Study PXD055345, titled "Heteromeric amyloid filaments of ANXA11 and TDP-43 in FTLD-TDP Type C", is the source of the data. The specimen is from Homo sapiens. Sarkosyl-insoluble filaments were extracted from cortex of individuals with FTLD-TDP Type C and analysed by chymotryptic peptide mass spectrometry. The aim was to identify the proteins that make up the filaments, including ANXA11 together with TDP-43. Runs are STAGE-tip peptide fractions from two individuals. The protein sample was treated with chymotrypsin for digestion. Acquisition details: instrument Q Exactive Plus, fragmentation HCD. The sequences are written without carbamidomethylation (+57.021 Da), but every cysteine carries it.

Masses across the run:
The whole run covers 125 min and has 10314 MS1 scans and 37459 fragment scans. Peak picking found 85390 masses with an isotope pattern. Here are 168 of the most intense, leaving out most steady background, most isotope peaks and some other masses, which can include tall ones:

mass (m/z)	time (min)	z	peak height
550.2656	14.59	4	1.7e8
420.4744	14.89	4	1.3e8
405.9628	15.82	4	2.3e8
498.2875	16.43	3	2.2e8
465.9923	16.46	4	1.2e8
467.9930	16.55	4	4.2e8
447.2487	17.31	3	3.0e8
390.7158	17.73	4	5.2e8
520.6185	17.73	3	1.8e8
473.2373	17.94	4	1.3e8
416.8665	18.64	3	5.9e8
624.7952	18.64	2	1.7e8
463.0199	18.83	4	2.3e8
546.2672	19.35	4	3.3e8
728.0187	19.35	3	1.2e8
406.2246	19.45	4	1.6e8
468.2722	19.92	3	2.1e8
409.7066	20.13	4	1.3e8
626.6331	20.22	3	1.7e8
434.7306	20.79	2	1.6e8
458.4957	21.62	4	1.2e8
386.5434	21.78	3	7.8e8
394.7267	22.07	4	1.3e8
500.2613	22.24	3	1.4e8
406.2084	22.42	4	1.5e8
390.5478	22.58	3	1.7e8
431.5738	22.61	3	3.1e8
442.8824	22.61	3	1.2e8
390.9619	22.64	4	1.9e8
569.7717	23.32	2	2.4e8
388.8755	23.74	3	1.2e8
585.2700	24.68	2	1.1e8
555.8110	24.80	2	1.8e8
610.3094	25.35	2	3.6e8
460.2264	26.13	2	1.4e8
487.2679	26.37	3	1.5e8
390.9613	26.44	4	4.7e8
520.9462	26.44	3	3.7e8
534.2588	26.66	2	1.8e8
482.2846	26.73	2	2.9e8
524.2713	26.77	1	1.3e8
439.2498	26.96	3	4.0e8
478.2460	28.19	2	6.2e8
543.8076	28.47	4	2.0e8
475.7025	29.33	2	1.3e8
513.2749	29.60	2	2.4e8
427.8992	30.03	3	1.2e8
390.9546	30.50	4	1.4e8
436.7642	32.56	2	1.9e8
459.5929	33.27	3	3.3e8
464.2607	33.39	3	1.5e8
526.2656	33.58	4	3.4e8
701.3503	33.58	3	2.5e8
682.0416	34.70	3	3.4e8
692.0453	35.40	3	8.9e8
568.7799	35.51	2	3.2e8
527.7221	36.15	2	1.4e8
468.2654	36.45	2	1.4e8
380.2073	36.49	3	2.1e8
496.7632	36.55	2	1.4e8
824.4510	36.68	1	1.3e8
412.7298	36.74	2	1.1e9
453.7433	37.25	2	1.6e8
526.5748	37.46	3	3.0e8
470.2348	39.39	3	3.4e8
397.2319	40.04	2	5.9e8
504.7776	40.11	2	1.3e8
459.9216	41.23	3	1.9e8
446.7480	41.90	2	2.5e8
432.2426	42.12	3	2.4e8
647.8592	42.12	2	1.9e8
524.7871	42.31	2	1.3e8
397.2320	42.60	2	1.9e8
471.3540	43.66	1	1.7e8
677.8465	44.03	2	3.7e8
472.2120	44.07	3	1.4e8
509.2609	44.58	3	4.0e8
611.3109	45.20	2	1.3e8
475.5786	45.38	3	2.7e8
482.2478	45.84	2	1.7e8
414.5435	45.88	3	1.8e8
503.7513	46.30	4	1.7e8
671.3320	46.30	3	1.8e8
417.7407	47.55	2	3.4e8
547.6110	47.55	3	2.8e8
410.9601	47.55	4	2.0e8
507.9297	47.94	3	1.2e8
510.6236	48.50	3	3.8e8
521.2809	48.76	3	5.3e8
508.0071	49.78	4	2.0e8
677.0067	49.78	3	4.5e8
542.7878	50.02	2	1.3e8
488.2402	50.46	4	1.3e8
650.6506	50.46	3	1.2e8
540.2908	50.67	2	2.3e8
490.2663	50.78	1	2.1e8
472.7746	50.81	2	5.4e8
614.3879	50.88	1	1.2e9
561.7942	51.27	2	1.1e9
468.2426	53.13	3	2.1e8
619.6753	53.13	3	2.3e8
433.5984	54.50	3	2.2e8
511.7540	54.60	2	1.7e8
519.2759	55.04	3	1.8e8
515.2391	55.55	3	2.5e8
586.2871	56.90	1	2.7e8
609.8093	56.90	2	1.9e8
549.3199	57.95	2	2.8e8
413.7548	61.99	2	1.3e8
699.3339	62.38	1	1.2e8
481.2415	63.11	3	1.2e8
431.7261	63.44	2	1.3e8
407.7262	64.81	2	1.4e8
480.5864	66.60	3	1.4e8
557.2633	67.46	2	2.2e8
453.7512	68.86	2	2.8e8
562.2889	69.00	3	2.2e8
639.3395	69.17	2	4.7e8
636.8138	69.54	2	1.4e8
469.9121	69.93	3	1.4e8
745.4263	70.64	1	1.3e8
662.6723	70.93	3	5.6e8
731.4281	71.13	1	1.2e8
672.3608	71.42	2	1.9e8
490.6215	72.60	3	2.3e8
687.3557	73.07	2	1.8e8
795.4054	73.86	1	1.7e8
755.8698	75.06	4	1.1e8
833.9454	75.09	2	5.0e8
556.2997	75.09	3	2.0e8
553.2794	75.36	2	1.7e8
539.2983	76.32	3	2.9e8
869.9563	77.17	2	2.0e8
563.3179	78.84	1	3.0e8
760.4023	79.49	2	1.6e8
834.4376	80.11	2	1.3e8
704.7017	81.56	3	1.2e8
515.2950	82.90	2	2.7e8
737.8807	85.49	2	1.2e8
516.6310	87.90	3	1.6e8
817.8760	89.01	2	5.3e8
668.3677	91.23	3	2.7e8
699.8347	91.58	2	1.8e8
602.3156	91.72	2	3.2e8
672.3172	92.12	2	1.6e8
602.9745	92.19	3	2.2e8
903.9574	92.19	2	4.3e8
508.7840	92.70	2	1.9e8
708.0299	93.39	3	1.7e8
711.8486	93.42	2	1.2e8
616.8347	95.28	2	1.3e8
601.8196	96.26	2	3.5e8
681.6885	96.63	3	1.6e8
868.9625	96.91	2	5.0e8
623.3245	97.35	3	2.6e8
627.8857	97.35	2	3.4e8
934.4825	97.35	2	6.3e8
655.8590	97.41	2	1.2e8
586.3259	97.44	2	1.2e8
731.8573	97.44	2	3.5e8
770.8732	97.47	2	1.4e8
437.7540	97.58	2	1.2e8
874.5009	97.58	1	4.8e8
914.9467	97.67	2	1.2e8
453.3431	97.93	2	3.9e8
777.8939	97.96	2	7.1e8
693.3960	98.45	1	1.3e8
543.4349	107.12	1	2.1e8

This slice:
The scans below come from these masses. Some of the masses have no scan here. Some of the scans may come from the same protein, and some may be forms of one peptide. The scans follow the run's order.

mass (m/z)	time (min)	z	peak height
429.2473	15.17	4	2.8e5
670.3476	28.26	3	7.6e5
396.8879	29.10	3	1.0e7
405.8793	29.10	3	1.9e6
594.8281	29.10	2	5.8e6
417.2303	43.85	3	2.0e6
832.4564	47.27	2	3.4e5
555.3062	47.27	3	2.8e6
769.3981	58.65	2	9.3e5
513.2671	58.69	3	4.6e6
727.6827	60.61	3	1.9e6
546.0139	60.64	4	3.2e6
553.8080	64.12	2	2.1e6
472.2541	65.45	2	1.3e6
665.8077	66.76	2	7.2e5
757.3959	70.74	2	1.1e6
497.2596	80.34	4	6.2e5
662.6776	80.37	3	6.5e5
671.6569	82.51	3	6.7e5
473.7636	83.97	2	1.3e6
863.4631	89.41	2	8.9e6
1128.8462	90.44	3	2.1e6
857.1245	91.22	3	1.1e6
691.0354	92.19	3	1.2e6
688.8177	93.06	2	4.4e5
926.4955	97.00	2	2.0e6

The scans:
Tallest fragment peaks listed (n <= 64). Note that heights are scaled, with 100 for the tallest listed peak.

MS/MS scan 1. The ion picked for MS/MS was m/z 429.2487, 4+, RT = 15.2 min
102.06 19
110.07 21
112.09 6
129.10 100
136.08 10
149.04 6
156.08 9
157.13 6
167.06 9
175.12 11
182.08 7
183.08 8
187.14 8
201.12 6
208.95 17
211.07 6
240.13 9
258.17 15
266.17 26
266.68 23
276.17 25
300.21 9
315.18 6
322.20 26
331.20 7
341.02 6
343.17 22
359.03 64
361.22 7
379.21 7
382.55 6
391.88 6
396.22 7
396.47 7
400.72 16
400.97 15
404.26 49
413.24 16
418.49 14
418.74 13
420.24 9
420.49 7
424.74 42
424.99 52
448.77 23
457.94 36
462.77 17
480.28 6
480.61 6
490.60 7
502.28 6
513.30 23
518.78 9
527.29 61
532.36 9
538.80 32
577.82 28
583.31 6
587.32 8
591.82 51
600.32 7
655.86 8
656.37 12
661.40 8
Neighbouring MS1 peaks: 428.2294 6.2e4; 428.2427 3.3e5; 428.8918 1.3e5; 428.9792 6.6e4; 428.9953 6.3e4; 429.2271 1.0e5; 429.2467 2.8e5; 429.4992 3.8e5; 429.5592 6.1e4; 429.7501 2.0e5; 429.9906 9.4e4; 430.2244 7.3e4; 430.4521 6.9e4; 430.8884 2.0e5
Assignment: RGEVRLNVEEKKTR (99%)
Explained peaks:
527.29 b9²⁺
424.99 parent-NH3⁴⁺
591.82 b10²⁺
404.26 y3
424.74 parent-H2O⁴⁺
457.94 y11³⁺
322.20 y5-H2O²⁺
276.17 y2
266.68 y4²⁺
343.17 b3
102.06 imm. E
462.77 b8²⁺
413.24 b7²⁺
258.17 y4-NH3²⁺
656.37 b11²⁺+i
175.12 y1
532.36 y4
518.78 b9-NH3²⁺
655.86 b11²⁺
661.40 y5
331.20 y5²⁺
112.09 imm. R-NH3
315.18 a3
502.28 y8²⁺
480.61 b12³⁺+i
480.28 b12³⁺
583.31 b10-NH3²⁺

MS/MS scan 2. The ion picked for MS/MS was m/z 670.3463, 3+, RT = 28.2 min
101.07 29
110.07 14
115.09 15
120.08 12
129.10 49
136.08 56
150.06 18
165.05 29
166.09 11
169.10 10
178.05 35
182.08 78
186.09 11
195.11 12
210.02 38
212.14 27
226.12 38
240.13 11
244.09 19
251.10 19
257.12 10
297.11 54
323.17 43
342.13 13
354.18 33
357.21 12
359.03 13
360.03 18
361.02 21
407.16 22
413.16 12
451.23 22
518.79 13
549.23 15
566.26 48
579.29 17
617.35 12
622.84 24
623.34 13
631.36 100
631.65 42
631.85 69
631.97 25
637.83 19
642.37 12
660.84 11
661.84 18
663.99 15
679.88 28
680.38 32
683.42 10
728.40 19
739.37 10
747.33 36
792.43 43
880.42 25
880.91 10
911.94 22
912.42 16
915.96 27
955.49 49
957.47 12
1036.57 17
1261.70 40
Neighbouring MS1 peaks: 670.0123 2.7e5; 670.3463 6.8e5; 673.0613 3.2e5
Assignment: KKIGQQPQQPGAPPQQDY with an M+1 precursor (99%)
Explained peaks:
631.36 b12²⁺
182.08 y1
136.08 imm. Y
297.11 y2
129.10 b2²⁺
566.26 int PPQQD
323.17 int PPQ
792.43 b15²⁺
1261.70 b12
226.12 int PGA
747.33 y6
354.18 int QQP
680.38 b13²⁺+i
101.07 imm. Q
679.88 b13²⁺
622.84 b12-NH3²⁺
407.16 y3-H2O
451.23 int PQQP
728.40 b14²⁺
518.79 b9²⁺
683.42 b6

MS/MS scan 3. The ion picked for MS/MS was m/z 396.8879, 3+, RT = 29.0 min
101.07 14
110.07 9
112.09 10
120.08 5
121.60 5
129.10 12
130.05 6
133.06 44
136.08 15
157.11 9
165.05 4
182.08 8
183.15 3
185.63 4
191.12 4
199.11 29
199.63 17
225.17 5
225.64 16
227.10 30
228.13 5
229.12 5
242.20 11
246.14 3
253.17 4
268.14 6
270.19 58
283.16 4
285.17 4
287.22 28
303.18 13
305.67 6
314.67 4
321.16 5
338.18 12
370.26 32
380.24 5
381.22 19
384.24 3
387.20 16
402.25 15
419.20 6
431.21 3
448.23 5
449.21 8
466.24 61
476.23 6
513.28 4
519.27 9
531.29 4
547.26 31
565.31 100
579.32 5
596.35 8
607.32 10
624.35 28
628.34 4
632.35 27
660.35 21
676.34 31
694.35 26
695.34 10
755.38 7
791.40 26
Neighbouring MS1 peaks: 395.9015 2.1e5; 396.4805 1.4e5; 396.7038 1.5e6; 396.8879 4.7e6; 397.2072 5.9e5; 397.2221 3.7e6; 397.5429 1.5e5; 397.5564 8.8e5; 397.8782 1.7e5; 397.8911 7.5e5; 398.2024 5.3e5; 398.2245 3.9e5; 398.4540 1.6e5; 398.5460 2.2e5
Assignment: RLQPEVQRY (99%)
Explained peaks:
565.31 y4
466.24 y3
270.19 b2
370.26 a3
676.34 y5-H2O
227.10 int PE
199.11 int PE-CO
624.35 b5
694.35 y5
791.40 y6
381.22 b3-NH3
199.63 b3²⁺
387.20 y6-H2O²⁺
136.08 imm. Y
101.07 imm. Q
338.18 y2
242.20 a2
112.09 imm. R-NH3
607.32 b5-NH3
182.08 y1
449.21 y3-NH3
596.35 a5
228.13 int VQ
448.23 y3-H2O
321.16 y2-NH3
229.12 int EV
380.24 b3-H2O
191.12 b3-NH3²⁺
513.28 int EVQR
285.17 int QR
253.17 b2-NH3
283.16 y4²⁺
384.24 int VQR

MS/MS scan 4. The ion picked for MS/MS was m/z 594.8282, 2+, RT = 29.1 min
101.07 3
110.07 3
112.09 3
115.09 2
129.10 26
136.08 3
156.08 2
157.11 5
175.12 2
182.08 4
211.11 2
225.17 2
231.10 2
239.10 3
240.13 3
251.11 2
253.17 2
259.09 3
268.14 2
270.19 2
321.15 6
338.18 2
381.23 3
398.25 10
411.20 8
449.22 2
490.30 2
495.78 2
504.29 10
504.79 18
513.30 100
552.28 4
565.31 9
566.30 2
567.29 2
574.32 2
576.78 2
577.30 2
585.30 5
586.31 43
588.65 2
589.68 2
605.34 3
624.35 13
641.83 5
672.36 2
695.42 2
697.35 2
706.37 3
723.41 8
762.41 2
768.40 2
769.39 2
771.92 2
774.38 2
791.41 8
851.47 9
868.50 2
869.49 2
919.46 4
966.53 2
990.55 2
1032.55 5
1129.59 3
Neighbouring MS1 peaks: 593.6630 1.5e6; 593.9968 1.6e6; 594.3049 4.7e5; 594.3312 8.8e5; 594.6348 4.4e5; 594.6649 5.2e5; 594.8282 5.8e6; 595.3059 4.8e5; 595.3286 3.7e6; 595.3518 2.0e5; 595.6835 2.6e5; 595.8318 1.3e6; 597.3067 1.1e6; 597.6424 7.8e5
Same neutral mass as scan 3, in a different charge state and at about the same time. Recurring here: scan 3's b2, b5, y1, y2, y4 and y6.
Assignment: RLQPEVQRY (99%)
Explained peaks:
586.31 parent-NH3²⁺
624.35 b5
504.29 b8²⁺
398.25 b3
565.31 y4
851.47 b7
723.41 b6
791.41 y6
321.15 y2-NH3
1032.55 y8
919.46 y7
182.08 y1
101.07 imm. Q
136.08 imm. Y
112.09 imm. R-NH3
381.23 b3-NH3
270.19 b2
774.38 y6-NH3
495.78 b8-NH3²⁺
449.22 y3-NH3
338.18 y2
990.55 b8-NH3
253.17 b2-NH3

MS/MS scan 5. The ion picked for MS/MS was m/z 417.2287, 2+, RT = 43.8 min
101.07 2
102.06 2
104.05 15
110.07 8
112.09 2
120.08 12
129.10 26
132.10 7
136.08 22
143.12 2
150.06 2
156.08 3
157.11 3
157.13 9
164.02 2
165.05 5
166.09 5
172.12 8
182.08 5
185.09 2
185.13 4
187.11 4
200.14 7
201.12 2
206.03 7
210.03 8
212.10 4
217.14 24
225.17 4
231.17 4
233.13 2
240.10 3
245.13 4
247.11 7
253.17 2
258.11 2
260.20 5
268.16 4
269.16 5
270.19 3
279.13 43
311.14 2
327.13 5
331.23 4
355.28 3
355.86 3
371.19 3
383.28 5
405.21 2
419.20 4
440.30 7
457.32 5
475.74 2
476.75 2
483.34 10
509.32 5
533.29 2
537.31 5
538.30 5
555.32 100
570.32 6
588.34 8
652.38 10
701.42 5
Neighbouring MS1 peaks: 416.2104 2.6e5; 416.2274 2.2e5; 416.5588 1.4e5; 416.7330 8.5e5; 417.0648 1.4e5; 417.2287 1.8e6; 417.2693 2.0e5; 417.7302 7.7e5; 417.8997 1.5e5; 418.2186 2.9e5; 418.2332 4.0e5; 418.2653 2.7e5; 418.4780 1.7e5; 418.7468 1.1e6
Assignment: RIIGDPY (90%)
Explained peaks:
555.32 b5
279.13 y2
136.08 imm. Y
652.38 b6
440.30 b4
182.08 y1
269.16 b5-H2O²⁺
538.30 b5-NH3
383.28 b3
537.31 b5-H2O
270.19 b2
355.28 a3
112.09 imm. R-NH3
253.17 b2-NH3

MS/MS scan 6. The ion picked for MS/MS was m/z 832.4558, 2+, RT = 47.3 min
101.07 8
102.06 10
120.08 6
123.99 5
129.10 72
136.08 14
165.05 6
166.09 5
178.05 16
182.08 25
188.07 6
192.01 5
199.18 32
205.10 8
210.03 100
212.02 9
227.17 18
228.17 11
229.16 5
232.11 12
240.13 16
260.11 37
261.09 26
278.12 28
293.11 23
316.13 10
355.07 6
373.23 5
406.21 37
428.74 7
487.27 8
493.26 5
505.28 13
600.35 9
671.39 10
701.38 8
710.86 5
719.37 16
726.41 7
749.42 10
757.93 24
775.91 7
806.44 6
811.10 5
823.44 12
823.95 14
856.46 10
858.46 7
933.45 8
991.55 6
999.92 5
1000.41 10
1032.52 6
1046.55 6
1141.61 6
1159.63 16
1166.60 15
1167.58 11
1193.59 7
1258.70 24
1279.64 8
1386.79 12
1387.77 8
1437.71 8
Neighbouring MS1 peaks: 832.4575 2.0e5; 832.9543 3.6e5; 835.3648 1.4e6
Assignment: LLGTSNSGKSTIVKQM (99%)
Explained peaks:
406.21 y3
260.11 y2-H2O
199.18 a2
278.12 y2
261.09 y2-NH3
1258.70 b13
757.93 b15²⁺
227.17 b2
719.37 y14²⁺
1159.63 b12
823.95 parent-NH3²⁺
505.28 y4
1386.79 b14
823.44 parent-H2O²⁺
749.42 b15-NH3²⁺
101.07 imm. Q
487.27 y4-H2O
858.46 b9
775.91 y15²⁺
991.55 y9
1046.55 b11
1141.61 b12-H2O
806.44 y7
710.86 y14-NH3²⁺

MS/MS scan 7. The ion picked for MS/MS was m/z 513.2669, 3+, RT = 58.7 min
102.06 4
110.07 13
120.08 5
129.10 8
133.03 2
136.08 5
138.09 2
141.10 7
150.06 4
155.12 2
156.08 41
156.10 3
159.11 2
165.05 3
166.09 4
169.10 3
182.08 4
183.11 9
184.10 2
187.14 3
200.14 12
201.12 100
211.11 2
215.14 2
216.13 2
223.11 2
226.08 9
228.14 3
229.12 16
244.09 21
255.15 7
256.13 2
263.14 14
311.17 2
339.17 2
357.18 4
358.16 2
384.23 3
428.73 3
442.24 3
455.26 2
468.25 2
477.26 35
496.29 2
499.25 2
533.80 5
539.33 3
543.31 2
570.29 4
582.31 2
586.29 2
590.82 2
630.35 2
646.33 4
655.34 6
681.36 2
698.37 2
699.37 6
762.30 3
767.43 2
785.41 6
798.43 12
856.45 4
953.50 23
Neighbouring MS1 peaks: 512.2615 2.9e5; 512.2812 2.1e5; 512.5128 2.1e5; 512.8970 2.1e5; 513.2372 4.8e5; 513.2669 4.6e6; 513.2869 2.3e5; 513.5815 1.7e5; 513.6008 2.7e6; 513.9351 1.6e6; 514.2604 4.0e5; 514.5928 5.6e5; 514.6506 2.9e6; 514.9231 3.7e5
Assignment: DLENLPASKDSIVH (99%)
Explained peaks:
201.12 a2
156.08 y1
477.26 y9²⁺
953.50 y9
244.09 int EN
229.12 b2
110.07 imm. H
226.08 int EN-H2O
255.15 y2
141.10 int PA-CO
655.34 y12²⁺
785.41 y7
533.80 y10²⁺
856.45 y8
102.06 imm. E
646.33 y12-H2O²⁺
570.29 y5
357.18 int LEN
228.14 y4²⁺
384.23 int PASK
428.73 y8²⁺
169.10 int PA
468.25 y9-H2O²⁺
681.36 y6-NH3
698.37 y6
455.26 y4
256.13 int PAS
339.17 int LEN-H2O
590.82 y11²⁺
211.11 b2-H2O
499.25 int PASKD
582.31 y11-NH3²⁺
358.16 b3
216.13 int SK

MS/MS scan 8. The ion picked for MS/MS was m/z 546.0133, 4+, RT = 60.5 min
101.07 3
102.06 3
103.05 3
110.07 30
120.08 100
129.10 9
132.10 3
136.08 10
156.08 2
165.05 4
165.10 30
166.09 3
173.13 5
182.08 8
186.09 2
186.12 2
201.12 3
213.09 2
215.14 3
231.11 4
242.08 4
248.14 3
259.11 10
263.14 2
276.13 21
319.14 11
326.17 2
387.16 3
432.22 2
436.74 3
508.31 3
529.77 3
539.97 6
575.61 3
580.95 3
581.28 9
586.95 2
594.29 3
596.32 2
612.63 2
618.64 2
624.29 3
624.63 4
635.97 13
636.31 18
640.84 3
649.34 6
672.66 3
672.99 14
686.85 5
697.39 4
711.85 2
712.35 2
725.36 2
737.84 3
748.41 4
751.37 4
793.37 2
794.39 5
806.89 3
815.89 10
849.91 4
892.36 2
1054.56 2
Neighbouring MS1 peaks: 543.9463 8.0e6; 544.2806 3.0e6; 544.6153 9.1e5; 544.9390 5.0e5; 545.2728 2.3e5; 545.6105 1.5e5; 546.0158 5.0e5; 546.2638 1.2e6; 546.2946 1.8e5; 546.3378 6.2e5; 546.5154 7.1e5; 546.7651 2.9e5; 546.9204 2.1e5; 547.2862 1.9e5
Assignment: FQFQEEGKEGENRAVIHY (99%)
Explained peaks:
120.08 imm. F
110.07 imm. H
276.13 b2
636.31 y16³⁺+i
635.97 y16³⁺
319.14 y2
259.11 b2-NH3
815.89 y14²⁺
136.08 imm. Y
182.08 y1
686.85 y12²⁺
751.37 y13²⁺
594.29 y10²⁺
248.14 a2
101.07 imm. Q
102.06 imm. E
436.74 y7²⁺
806.89 y14-H2O²⁺
529.77 y9²⁺
186.12 int GK
586.95 y15³⁺
432.22 y3

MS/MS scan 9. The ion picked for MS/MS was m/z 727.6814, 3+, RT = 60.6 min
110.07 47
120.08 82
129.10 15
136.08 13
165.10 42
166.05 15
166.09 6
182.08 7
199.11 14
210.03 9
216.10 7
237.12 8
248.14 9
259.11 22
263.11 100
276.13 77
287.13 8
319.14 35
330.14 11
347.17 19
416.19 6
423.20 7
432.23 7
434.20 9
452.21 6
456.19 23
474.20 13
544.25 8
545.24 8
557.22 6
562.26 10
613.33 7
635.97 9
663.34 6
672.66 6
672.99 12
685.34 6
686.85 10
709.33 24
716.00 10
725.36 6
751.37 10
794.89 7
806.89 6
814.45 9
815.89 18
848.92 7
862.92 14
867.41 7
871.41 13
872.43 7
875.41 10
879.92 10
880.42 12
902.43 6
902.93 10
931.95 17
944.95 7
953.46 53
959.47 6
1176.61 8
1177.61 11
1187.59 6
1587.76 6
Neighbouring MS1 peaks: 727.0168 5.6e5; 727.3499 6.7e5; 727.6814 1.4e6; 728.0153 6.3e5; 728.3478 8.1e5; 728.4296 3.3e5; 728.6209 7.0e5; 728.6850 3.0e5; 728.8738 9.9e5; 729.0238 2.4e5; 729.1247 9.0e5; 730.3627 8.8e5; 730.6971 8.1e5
Same neutral mass as scan 8, at another charge and at about the same time. Recurring here: scan 8's b2, y1, y2, y3, y12²⁺, y13²⁺, y14²⁺ and y16³⁺.
Assignment: FQFQEEGKEGENRAVIHY (99%)
Explained peaks:
120.08 imm. F
276.13 b2
953.46 y16²⁺
110.07 imm. H
319.14 y2
259.11 b2-NH3
815.89 y14²⁺
931.95 b16²⁺
136.08 imm. Y
871.41 y15-NH3²⁺
880.42 y15²⁺+i
562.26 b9²⁺
751.37 y13²⁺
686.85 y12²⁺
875.41 b15²⁺
879.92 y15²⁺
248.14 a2
635.97 y16³⁺
182.08 y1
944.95 y16-NH3²⁺
432.23 y3
423.20 b3
806.89 y14-H2O²⁺
1187.59 y10

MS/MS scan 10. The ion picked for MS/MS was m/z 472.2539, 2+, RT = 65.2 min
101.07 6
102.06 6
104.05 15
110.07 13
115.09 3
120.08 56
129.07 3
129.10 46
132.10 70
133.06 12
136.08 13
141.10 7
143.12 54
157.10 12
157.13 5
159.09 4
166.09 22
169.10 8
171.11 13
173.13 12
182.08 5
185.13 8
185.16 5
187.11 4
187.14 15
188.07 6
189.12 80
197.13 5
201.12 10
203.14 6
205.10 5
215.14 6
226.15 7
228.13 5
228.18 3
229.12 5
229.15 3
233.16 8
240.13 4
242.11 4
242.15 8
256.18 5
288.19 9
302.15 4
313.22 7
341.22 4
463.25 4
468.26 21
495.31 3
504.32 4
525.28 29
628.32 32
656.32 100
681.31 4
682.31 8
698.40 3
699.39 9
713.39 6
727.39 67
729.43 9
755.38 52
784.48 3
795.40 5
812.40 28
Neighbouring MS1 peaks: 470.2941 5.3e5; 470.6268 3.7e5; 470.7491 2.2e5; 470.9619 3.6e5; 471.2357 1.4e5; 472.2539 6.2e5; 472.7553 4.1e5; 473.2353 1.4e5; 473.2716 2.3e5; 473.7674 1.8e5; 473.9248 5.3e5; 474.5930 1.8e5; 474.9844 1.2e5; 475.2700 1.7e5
Assignment: RVPDGMVGL (99%)
Explained peaks:
656.32 b6
189.12 y2
132.10 y1
727.39 a7
755.38 b7
129.10 int VG-CO
628.32 a6
525.28 b5
812.40 b8
468.26 b4
104.05 imm. M
171.11 y2-H2O
157.10 int VG
288.19 y3
256.18 b2
197.13 int VP
463.25 parent-H2O²⁺
228.18 a2

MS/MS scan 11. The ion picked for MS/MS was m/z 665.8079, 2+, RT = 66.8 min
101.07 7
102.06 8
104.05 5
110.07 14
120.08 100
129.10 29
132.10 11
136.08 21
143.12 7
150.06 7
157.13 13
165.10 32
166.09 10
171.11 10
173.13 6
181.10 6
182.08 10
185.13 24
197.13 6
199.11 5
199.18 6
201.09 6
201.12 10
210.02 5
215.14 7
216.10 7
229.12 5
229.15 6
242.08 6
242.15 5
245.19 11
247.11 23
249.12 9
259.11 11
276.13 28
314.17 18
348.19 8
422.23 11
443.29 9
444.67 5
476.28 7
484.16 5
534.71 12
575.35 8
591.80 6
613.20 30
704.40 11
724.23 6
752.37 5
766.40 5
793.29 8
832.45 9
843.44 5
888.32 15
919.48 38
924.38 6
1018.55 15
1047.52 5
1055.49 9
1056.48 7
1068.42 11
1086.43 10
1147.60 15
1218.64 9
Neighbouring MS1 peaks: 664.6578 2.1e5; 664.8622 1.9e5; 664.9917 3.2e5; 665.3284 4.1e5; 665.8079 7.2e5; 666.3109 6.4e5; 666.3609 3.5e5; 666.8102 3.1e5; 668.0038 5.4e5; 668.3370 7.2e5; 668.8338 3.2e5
Assignment: FQCEGHEPTLL (99%)
Explained peaks:
120.08 imm. F
276.13 b2
888.32 b7
110.07 imm. H
534.71 b9-H2O²⁺
132.10 y1
245.19 y2
259.11 b2-NH3
1068.42 b9-H2O
1086.43 b9
443.29 y4
1055.49 y9
102.06 imm. E
101.07 imm. Q
484.16 int CEGH
444.67 b7²⁺
766.40 y7

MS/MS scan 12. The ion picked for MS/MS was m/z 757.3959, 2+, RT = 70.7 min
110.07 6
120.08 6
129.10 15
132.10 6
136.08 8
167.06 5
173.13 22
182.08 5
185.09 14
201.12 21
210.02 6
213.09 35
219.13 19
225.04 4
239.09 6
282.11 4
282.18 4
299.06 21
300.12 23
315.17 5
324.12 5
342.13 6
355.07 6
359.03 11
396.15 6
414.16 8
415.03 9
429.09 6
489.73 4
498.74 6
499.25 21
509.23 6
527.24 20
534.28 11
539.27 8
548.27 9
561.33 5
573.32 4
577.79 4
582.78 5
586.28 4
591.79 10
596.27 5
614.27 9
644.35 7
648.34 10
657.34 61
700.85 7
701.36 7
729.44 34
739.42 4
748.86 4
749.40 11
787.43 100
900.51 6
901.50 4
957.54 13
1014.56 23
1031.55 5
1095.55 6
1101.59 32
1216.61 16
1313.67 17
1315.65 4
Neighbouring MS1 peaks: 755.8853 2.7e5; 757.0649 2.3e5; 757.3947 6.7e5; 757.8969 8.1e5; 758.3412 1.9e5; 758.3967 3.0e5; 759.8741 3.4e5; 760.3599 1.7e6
Assignment: ISPDSGGLPERSVSL (99%)
Explained peaks:
787.43 y7
657.34 y13²⁺
213.09 int PD
1101.59 y11
300.12 int SPD
1014.56 y10
173.13 a2
201.12 b2
527.24 int PDSGGL
219.13 y2
1313.67 y13
1216.61 y12
185.09 int SP
957.54 y9
648.34 b13²⁺
614.27 b7
414.16 int PDSGG
701.36 y14²⁺+i
700.85 y14²⁺
900.51 y8
132.10 y1
596.27 b7-H2O
315.17 int SGGL
561.33 y5
282.11 int SPD-H2O
586.28 a7

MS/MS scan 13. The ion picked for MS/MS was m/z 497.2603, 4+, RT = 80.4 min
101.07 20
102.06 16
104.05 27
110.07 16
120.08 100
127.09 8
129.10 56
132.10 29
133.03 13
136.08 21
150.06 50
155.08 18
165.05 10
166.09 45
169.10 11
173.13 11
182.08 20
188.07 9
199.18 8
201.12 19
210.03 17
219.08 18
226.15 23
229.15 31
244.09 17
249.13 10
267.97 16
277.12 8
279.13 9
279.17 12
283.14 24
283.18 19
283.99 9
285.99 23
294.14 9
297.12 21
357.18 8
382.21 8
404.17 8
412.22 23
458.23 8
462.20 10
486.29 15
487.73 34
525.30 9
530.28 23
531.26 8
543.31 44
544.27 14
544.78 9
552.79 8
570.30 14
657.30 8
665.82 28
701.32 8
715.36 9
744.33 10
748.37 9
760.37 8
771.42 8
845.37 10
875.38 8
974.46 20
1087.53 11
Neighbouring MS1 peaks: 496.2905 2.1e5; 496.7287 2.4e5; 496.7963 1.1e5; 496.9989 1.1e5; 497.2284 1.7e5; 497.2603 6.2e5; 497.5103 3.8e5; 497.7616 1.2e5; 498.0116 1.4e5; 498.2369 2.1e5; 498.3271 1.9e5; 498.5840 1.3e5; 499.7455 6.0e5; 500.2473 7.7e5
Assignment: VDKDKMDAAIQDLGPKEL (90%)
Explained peaks:
543.31 y5
487.73 b9²⁺
132.10 y1
665.82 b12²⁺
104.05 imm. M
412.22 int GPKE
974.46 b9
101.07 imm. Q
283.18 int GPK
102.06 imm. E
486.29 y4
1087.53 b10
525.30 y5-H2O
357.18 int IQD
458.23 b4
657.30 b12-NH3²⁺
771.42 y7

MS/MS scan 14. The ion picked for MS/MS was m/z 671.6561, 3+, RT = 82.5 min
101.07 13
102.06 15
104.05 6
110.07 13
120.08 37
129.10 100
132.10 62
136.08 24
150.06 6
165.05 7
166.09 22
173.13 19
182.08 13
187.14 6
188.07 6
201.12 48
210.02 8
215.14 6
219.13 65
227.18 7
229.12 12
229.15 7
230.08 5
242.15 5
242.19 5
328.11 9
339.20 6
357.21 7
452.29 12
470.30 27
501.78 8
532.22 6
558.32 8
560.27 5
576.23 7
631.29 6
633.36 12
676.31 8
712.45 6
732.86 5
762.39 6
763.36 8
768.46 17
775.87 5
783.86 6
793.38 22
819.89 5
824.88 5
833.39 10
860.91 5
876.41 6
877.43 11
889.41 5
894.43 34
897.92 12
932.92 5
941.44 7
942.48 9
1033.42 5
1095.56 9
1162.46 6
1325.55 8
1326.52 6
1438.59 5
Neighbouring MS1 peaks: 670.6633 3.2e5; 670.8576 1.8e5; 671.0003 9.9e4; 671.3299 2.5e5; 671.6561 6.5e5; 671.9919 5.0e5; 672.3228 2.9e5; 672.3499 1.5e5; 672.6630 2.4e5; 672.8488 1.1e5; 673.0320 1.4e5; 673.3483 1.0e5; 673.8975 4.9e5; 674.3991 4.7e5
Assignment: DLKLYEDNQTSRMAESL (99%)
Explained peaks:
219.13 y2
132.10 y1
201.12 a2
894.43 y8
470.30 b4
136.08 imm. Y
793.38 y7
102.06 imm. E
101.07 imm. Q
452.29 b4-H2O
633.36 b5
897.92 b15²⁺
229.12 b2
877.43 b7
833.39 b14²⁺
941.44 b16²⁺
357.21 b3
104.05 imm. M
762.39 b6
339.20 b3-H2O
932.92 b16-NH3²⁺
824.88 b14-NH3²⁺
242.19 int LK
560.27 b9²⁺
889.41 b15-NH3²⁺
230.08 int DN

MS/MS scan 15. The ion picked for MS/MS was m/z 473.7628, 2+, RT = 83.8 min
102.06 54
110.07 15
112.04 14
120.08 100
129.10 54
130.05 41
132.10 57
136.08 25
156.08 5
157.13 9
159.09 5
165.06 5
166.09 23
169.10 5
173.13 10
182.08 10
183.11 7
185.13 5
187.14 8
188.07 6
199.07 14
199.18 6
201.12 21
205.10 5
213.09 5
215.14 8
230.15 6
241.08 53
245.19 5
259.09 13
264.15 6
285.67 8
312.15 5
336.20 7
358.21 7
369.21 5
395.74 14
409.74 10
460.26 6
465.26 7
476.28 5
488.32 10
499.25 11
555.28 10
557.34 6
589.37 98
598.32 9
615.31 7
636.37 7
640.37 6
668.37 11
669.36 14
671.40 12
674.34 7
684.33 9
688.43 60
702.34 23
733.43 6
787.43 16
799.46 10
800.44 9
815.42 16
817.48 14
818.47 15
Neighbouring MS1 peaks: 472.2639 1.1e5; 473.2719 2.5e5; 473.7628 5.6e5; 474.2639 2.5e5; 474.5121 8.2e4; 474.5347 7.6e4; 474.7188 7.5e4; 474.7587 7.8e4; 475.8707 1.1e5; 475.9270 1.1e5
Assignment: (ac)-SEVTRSLL (99%)
Explained peaks:
589.37 y5
688.43 y6
132.10 y1
102.06 a1
241.08 b2-H2O
130.05 b1
702.34 b6
201.12 int VT
787.43 a7
815.42 b7
817.48 y7
259.09 b2
671.40 y6-NH3
173.13 int VT-CO
488.32 y4
799.46 y7-H2O
684.33 b6-H2O
183.11 int VT-H2O
674.34 a6
615.31 b5
245.19 y2

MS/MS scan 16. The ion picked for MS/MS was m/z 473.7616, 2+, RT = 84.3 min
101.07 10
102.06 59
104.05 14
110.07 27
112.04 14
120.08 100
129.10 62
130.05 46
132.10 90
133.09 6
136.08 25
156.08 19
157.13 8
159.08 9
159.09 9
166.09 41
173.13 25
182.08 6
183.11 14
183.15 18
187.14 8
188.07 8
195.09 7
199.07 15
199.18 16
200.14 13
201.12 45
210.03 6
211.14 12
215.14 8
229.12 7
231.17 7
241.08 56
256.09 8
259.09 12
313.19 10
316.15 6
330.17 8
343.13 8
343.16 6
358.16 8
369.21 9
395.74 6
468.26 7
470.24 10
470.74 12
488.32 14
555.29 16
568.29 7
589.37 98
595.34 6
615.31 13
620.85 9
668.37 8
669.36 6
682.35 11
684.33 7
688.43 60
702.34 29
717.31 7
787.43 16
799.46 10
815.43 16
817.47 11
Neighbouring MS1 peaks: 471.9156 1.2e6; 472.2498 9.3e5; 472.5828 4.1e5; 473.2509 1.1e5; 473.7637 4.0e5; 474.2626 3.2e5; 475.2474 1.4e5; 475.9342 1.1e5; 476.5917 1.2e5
Same precursor as scan 15. Shared peaks include scan 15's b2, b5, b6, b7, y1, y4, y5 and y6.
Assignment: (ac)-SEVTRSLL (99%)
Explained peaks:
589.37 y5
132.10 y1
688.43 y6
102.06 a1
241.08 b2-H2O
130.05 b1
201.12 int VT
702.34 b6
173.13 int VT-CO
815.43 b7
787.43 a7
488.32 y4
183.11 int VT-H2O
615.31 b5
259.09 b2
799.46 y7-H2O
358.16 b3
330.17 a3
229.12 int EV
684.33 b6-H2O
343.16 b6-NH3²⁺

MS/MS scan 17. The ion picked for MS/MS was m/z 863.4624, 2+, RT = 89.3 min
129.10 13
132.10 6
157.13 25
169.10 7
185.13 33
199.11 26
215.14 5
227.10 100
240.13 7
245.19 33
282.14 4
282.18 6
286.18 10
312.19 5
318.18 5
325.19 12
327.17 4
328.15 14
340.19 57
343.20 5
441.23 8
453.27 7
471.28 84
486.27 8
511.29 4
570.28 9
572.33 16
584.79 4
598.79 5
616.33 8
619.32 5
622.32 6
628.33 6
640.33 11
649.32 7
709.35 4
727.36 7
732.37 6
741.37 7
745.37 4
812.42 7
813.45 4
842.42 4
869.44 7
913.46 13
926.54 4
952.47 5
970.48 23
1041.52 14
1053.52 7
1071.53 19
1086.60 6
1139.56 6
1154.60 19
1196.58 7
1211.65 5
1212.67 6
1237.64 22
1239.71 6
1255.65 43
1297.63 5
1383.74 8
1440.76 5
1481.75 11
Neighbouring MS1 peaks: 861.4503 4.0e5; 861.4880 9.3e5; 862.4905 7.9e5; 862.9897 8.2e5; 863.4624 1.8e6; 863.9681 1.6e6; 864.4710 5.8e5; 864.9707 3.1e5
Assignment: ALTGPAESKGEITPELL (99%)
Explained peaks:
227.10 int PE
471.28 y4
340.19 int PEL
1255.65 b13
185.13 b2
245.19 y2
199.11 int TP
157.13 a2
1237.64 b13-H2O
1154.60 b12
572.33 y5
1041.52 b11
328.15 int TPE
325.19 b4-H2O
1481.75 b15
640.33 b7
286.18 b3
441.23 int EITP
1383.74 y13
727.36 b8
453.27 y4-H2O
741.37 b15²⁺
169.10 int PA
132.10 y1
622.32 b7-H2O
628.33 b13²⁺
732.37 b15-H2O²⁺
1086.60 y10
343.20 b4
312.19 int ITP
1440.76 y14
215.14 int LT
619.32 b13-H2O²⁺
327.17 int TGPA
709.35 b8-H2O
511.29 b6

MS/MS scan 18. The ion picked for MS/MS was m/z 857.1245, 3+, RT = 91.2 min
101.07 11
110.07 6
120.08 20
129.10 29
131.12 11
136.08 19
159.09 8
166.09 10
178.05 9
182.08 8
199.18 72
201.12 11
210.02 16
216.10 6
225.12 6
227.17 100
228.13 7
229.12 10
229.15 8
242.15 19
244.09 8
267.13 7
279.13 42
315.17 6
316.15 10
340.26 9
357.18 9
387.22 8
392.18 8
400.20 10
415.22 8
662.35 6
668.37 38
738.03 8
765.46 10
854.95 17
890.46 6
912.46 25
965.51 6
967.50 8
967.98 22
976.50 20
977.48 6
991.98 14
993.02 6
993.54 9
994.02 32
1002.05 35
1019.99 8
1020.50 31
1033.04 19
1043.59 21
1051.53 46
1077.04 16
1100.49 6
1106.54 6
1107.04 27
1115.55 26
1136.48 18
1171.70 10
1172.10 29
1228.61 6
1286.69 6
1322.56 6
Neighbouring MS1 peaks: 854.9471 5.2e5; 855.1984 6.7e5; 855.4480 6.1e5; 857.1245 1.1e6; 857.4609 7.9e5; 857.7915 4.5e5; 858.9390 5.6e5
Assignment: ILIQDGSQNTNVDKPLRIIGDPY (90%)
Explained peaks:
227.17 b2
199.18 a2
1051.53 y19²⁺
279.13 y2
994.02 y18²⁺
1172.10 y21²⁺
1107.04 y20-NH3²⁺
1115.55 y20²⁺
1043.59 y9
242.15 int IQ
136.08 imm. Y
101.07 imm. Q
357.18 int IQD
340.26 b3
182.08 y1
244.09 int QD
965.51 y17²⁺
1106.54 y20-H2O²⁺
315.17 int TNV
216.10 int SQ

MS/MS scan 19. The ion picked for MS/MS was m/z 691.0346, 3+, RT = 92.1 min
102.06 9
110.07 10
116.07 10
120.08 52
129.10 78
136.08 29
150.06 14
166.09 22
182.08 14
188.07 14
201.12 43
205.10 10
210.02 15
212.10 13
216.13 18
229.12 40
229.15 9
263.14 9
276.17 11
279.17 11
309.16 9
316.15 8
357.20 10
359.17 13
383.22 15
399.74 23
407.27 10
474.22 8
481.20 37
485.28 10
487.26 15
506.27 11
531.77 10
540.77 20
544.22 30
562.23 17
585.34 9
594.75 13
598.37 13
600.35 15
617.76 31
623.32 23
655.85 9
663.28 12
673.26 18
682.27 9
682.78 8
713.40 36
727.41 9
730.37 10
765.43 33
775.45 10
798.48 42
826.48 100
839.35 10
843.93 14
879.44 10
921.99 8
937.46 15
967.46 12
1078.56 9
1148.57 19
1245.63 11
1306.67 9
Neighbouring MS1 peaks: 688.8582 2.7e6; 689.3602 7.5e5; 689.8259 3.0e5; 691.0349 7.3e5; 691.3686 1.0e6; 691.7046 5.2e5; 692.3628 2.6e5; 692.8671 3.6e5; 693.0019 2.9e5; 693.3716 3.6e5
Assignment: VEISRQLPPNGDPNFKLF (99%)
Explained peaks:
826.48 b7
120.08 imm. F
201.12 a2
798.48 a7
229.12 b2
481.20 int PPNGD
713.40 b6
765.43 y6
623.32 y11²⁺
166.09 y1
1148.57 y10
383.22 y6²⁺
600.35 int PNFKL
487.26 int PNFK
359.17 int PNF
279.17 y2
1245.63 y11
407.27 y3
485.28 int ISRQ
357.20 b6²⁺
585.34 b5
102.06 imm. E
309.16 int PPN
1306.67 b12
921.99 y16²⁺

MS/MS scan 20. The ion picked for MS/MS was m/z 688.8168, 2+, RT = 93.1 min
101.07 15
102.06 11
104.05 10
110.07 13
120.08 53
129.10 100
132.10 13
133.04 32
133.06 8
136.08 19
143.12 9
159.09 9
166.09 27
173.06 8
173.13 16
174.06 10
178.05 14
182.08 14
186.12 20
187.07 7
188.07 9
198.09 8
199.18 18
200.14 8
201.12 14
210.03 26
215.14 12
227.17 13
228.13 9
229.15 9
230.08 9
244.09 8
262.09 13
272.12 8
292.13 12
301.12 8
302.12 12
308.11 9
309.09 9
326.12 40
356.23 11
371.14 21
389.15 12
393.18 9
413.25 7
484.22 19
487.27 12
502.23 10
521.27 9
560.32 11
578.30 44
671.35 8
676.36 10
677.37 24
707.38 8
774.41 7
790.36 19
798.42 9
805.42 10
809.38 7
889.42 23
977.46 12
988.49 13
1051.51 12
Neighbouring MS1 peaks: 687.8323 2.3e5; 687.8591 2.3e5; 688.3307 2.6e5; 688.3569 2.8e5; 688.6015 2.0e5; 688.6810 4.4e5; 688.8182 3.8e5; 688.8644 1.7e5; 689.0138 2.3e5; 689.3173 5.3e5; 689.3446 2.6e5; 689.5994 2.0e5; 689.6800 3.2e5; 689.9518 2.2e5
Assignment: GGKLGFFGTGECF (99%)
Explained peaks:
120.08 imm. F
326.12 y2
133.04 imm. C(cam)
166.09 y1
1051.51 b11
560.32 b6
102.06 imm. E
356.23 b4
308.11 y2-H2O
707.38 b7
413.25 b5

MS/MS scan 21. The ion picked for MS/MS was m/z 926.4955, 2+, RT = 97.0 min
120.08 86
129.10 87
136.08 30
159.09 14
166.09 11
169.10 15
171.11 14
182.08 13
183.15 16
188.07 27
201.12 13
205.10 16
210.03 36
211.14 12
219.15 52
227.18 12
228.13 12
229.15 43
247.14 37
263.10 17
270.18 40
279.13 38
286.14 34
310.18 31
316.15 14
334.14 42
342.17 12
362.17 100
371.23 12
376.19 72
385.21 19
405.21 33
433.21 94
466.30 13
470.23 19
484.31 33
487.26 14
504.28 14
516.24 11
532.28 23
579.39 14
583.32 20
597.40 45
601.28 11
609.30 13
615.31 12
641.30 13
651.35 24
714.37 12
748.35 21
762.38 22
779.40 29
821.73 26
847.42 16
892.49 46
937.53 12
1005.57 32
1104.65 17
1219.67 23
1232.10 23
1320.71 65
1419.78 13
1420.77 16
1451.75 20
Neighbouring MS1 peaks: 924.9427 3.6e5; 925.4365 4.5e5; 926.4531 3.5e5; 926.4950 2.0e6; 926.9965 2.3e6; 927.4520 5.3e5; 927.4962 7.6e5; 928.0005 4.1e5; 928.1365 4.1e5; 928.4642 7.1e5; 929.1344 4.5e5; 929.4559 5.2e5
Assignment: VFDAVTDVIIQNNLKY (99%)
Explained peaks:
362.17 b3
433.21 b4
120.08 imm. F
1320.71 y11
219.15 a2
892.49 y7
334.14 int FDA
247.14 b2
286.14 int DAV
405.21 a4
1005.57 y8
310.18 y2
136.08 imm. Y
779.40 y6
651.35 y5
1219.67 y10
532.28 b5
762.38 y6-NH3
748.35 b7
470.23 int IQNN
263.10 int FD
1104.65 y9
847.42 b8
171.11 int AV
504.28 a5
316.15 int VTD
1419.78 y12
201.12 int VT
182.08 y1
615.31 b6-H2O
228.13 int NL
227.18 int II

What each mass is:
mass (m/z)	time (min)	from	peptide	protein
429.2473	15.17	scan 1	RGEVRLNVEEKKTR	G3BP1 (or a close relative)
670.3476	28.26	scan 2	KKIGQQPQQPGAPPQQDY with an M+1 precursor	KHSRP
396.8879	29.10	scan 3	RLQPEVQRY	TBC1D24
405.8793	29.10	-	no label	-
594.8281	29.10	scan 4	RLQPEVQRY	TBC1D24
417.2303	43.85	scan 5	RIIGDPY	KHSRP
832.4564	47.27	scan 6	LLGTSNSGKSTIVKQM	GNAZ
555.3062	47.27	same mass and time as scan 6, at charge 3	LLGTSNSGKSTIVKQM	GNAZ
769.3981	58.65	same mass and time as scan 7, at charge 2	DLENLPASKDSIVH	ARPC2
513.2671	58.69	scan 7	DLENLPASKDSIVH	ARPC2
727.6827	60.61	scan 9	FQFQEEGKEGENRAVIHY	ARPC2
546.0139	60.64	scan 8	FQFQEEGKEGENRAVIHY	ARPC2
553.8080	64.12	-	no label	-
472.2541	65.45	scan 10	RVPDGMVGL	KHSRP
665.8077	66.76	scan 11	FQCEGHEPTLL	TBC1D24
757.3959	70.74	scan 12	ISPDSGGLPERSVSL	KHSRP
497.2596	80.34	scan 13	VDKDKMDAAIQDLGPKEL	TBC1D24
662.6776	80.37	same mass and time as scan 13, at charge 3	VDKDKMDAAIQDLGPKEL	TBC1D24
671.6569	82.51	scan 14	DLKLYEDNQTSRMAESL	GNAZ
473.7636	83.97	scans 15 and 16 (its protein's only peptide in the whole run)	(ac)-SEVTRSLL	AIDA (rests on one peptide)
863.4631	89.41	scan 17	ALTGPAESKGEITPELL	GNAZ
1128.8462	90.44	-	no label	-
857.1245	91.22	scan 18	ILIQDGSQNTNVDKPLRIIGDPY	KHSRP
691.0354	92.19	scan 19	VEISRQLPPNGDPNFKLF	KHSRP
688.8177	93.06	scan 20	GGKLGFFGTGECF	TBC1D24
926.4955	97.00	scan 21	VFDAVTDVIIQNNLKY	GNAZ

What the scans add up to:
- Scans 2, 5, 10, 12, 18 and 19: 6 peptides of Far upstream element-binding protein 2 (KHSRP, Q92945). These scans cover residues 150-158, 180-194, 268-290, 458-475 and 627-644 of its 711 residues.
- Scans 3, 4, 11, 13 and 20: 4 peptides of TBC1 domain family member 24 (TBC1D24, Q9ULP9). These scans cover residues 10-27, 384-394, 419-431 and 434-442 of its 559 residues.
- Scans 6, 14, 17 and 21: 4 peptides of Guanine nucleotide-binding protein G(z) subunit alpha (GNAZ, P19086). These scans cover residues 38-53, 109-125, 232-248 and 336-351 of its 355 residues.
- Scans 7, 8 and 9: 2 peptides of Actin-related protein 2/3 complex subunit 2 (ARPC2, O15144). These scans cover residues 98-111 and 129-146 of its 300 residues.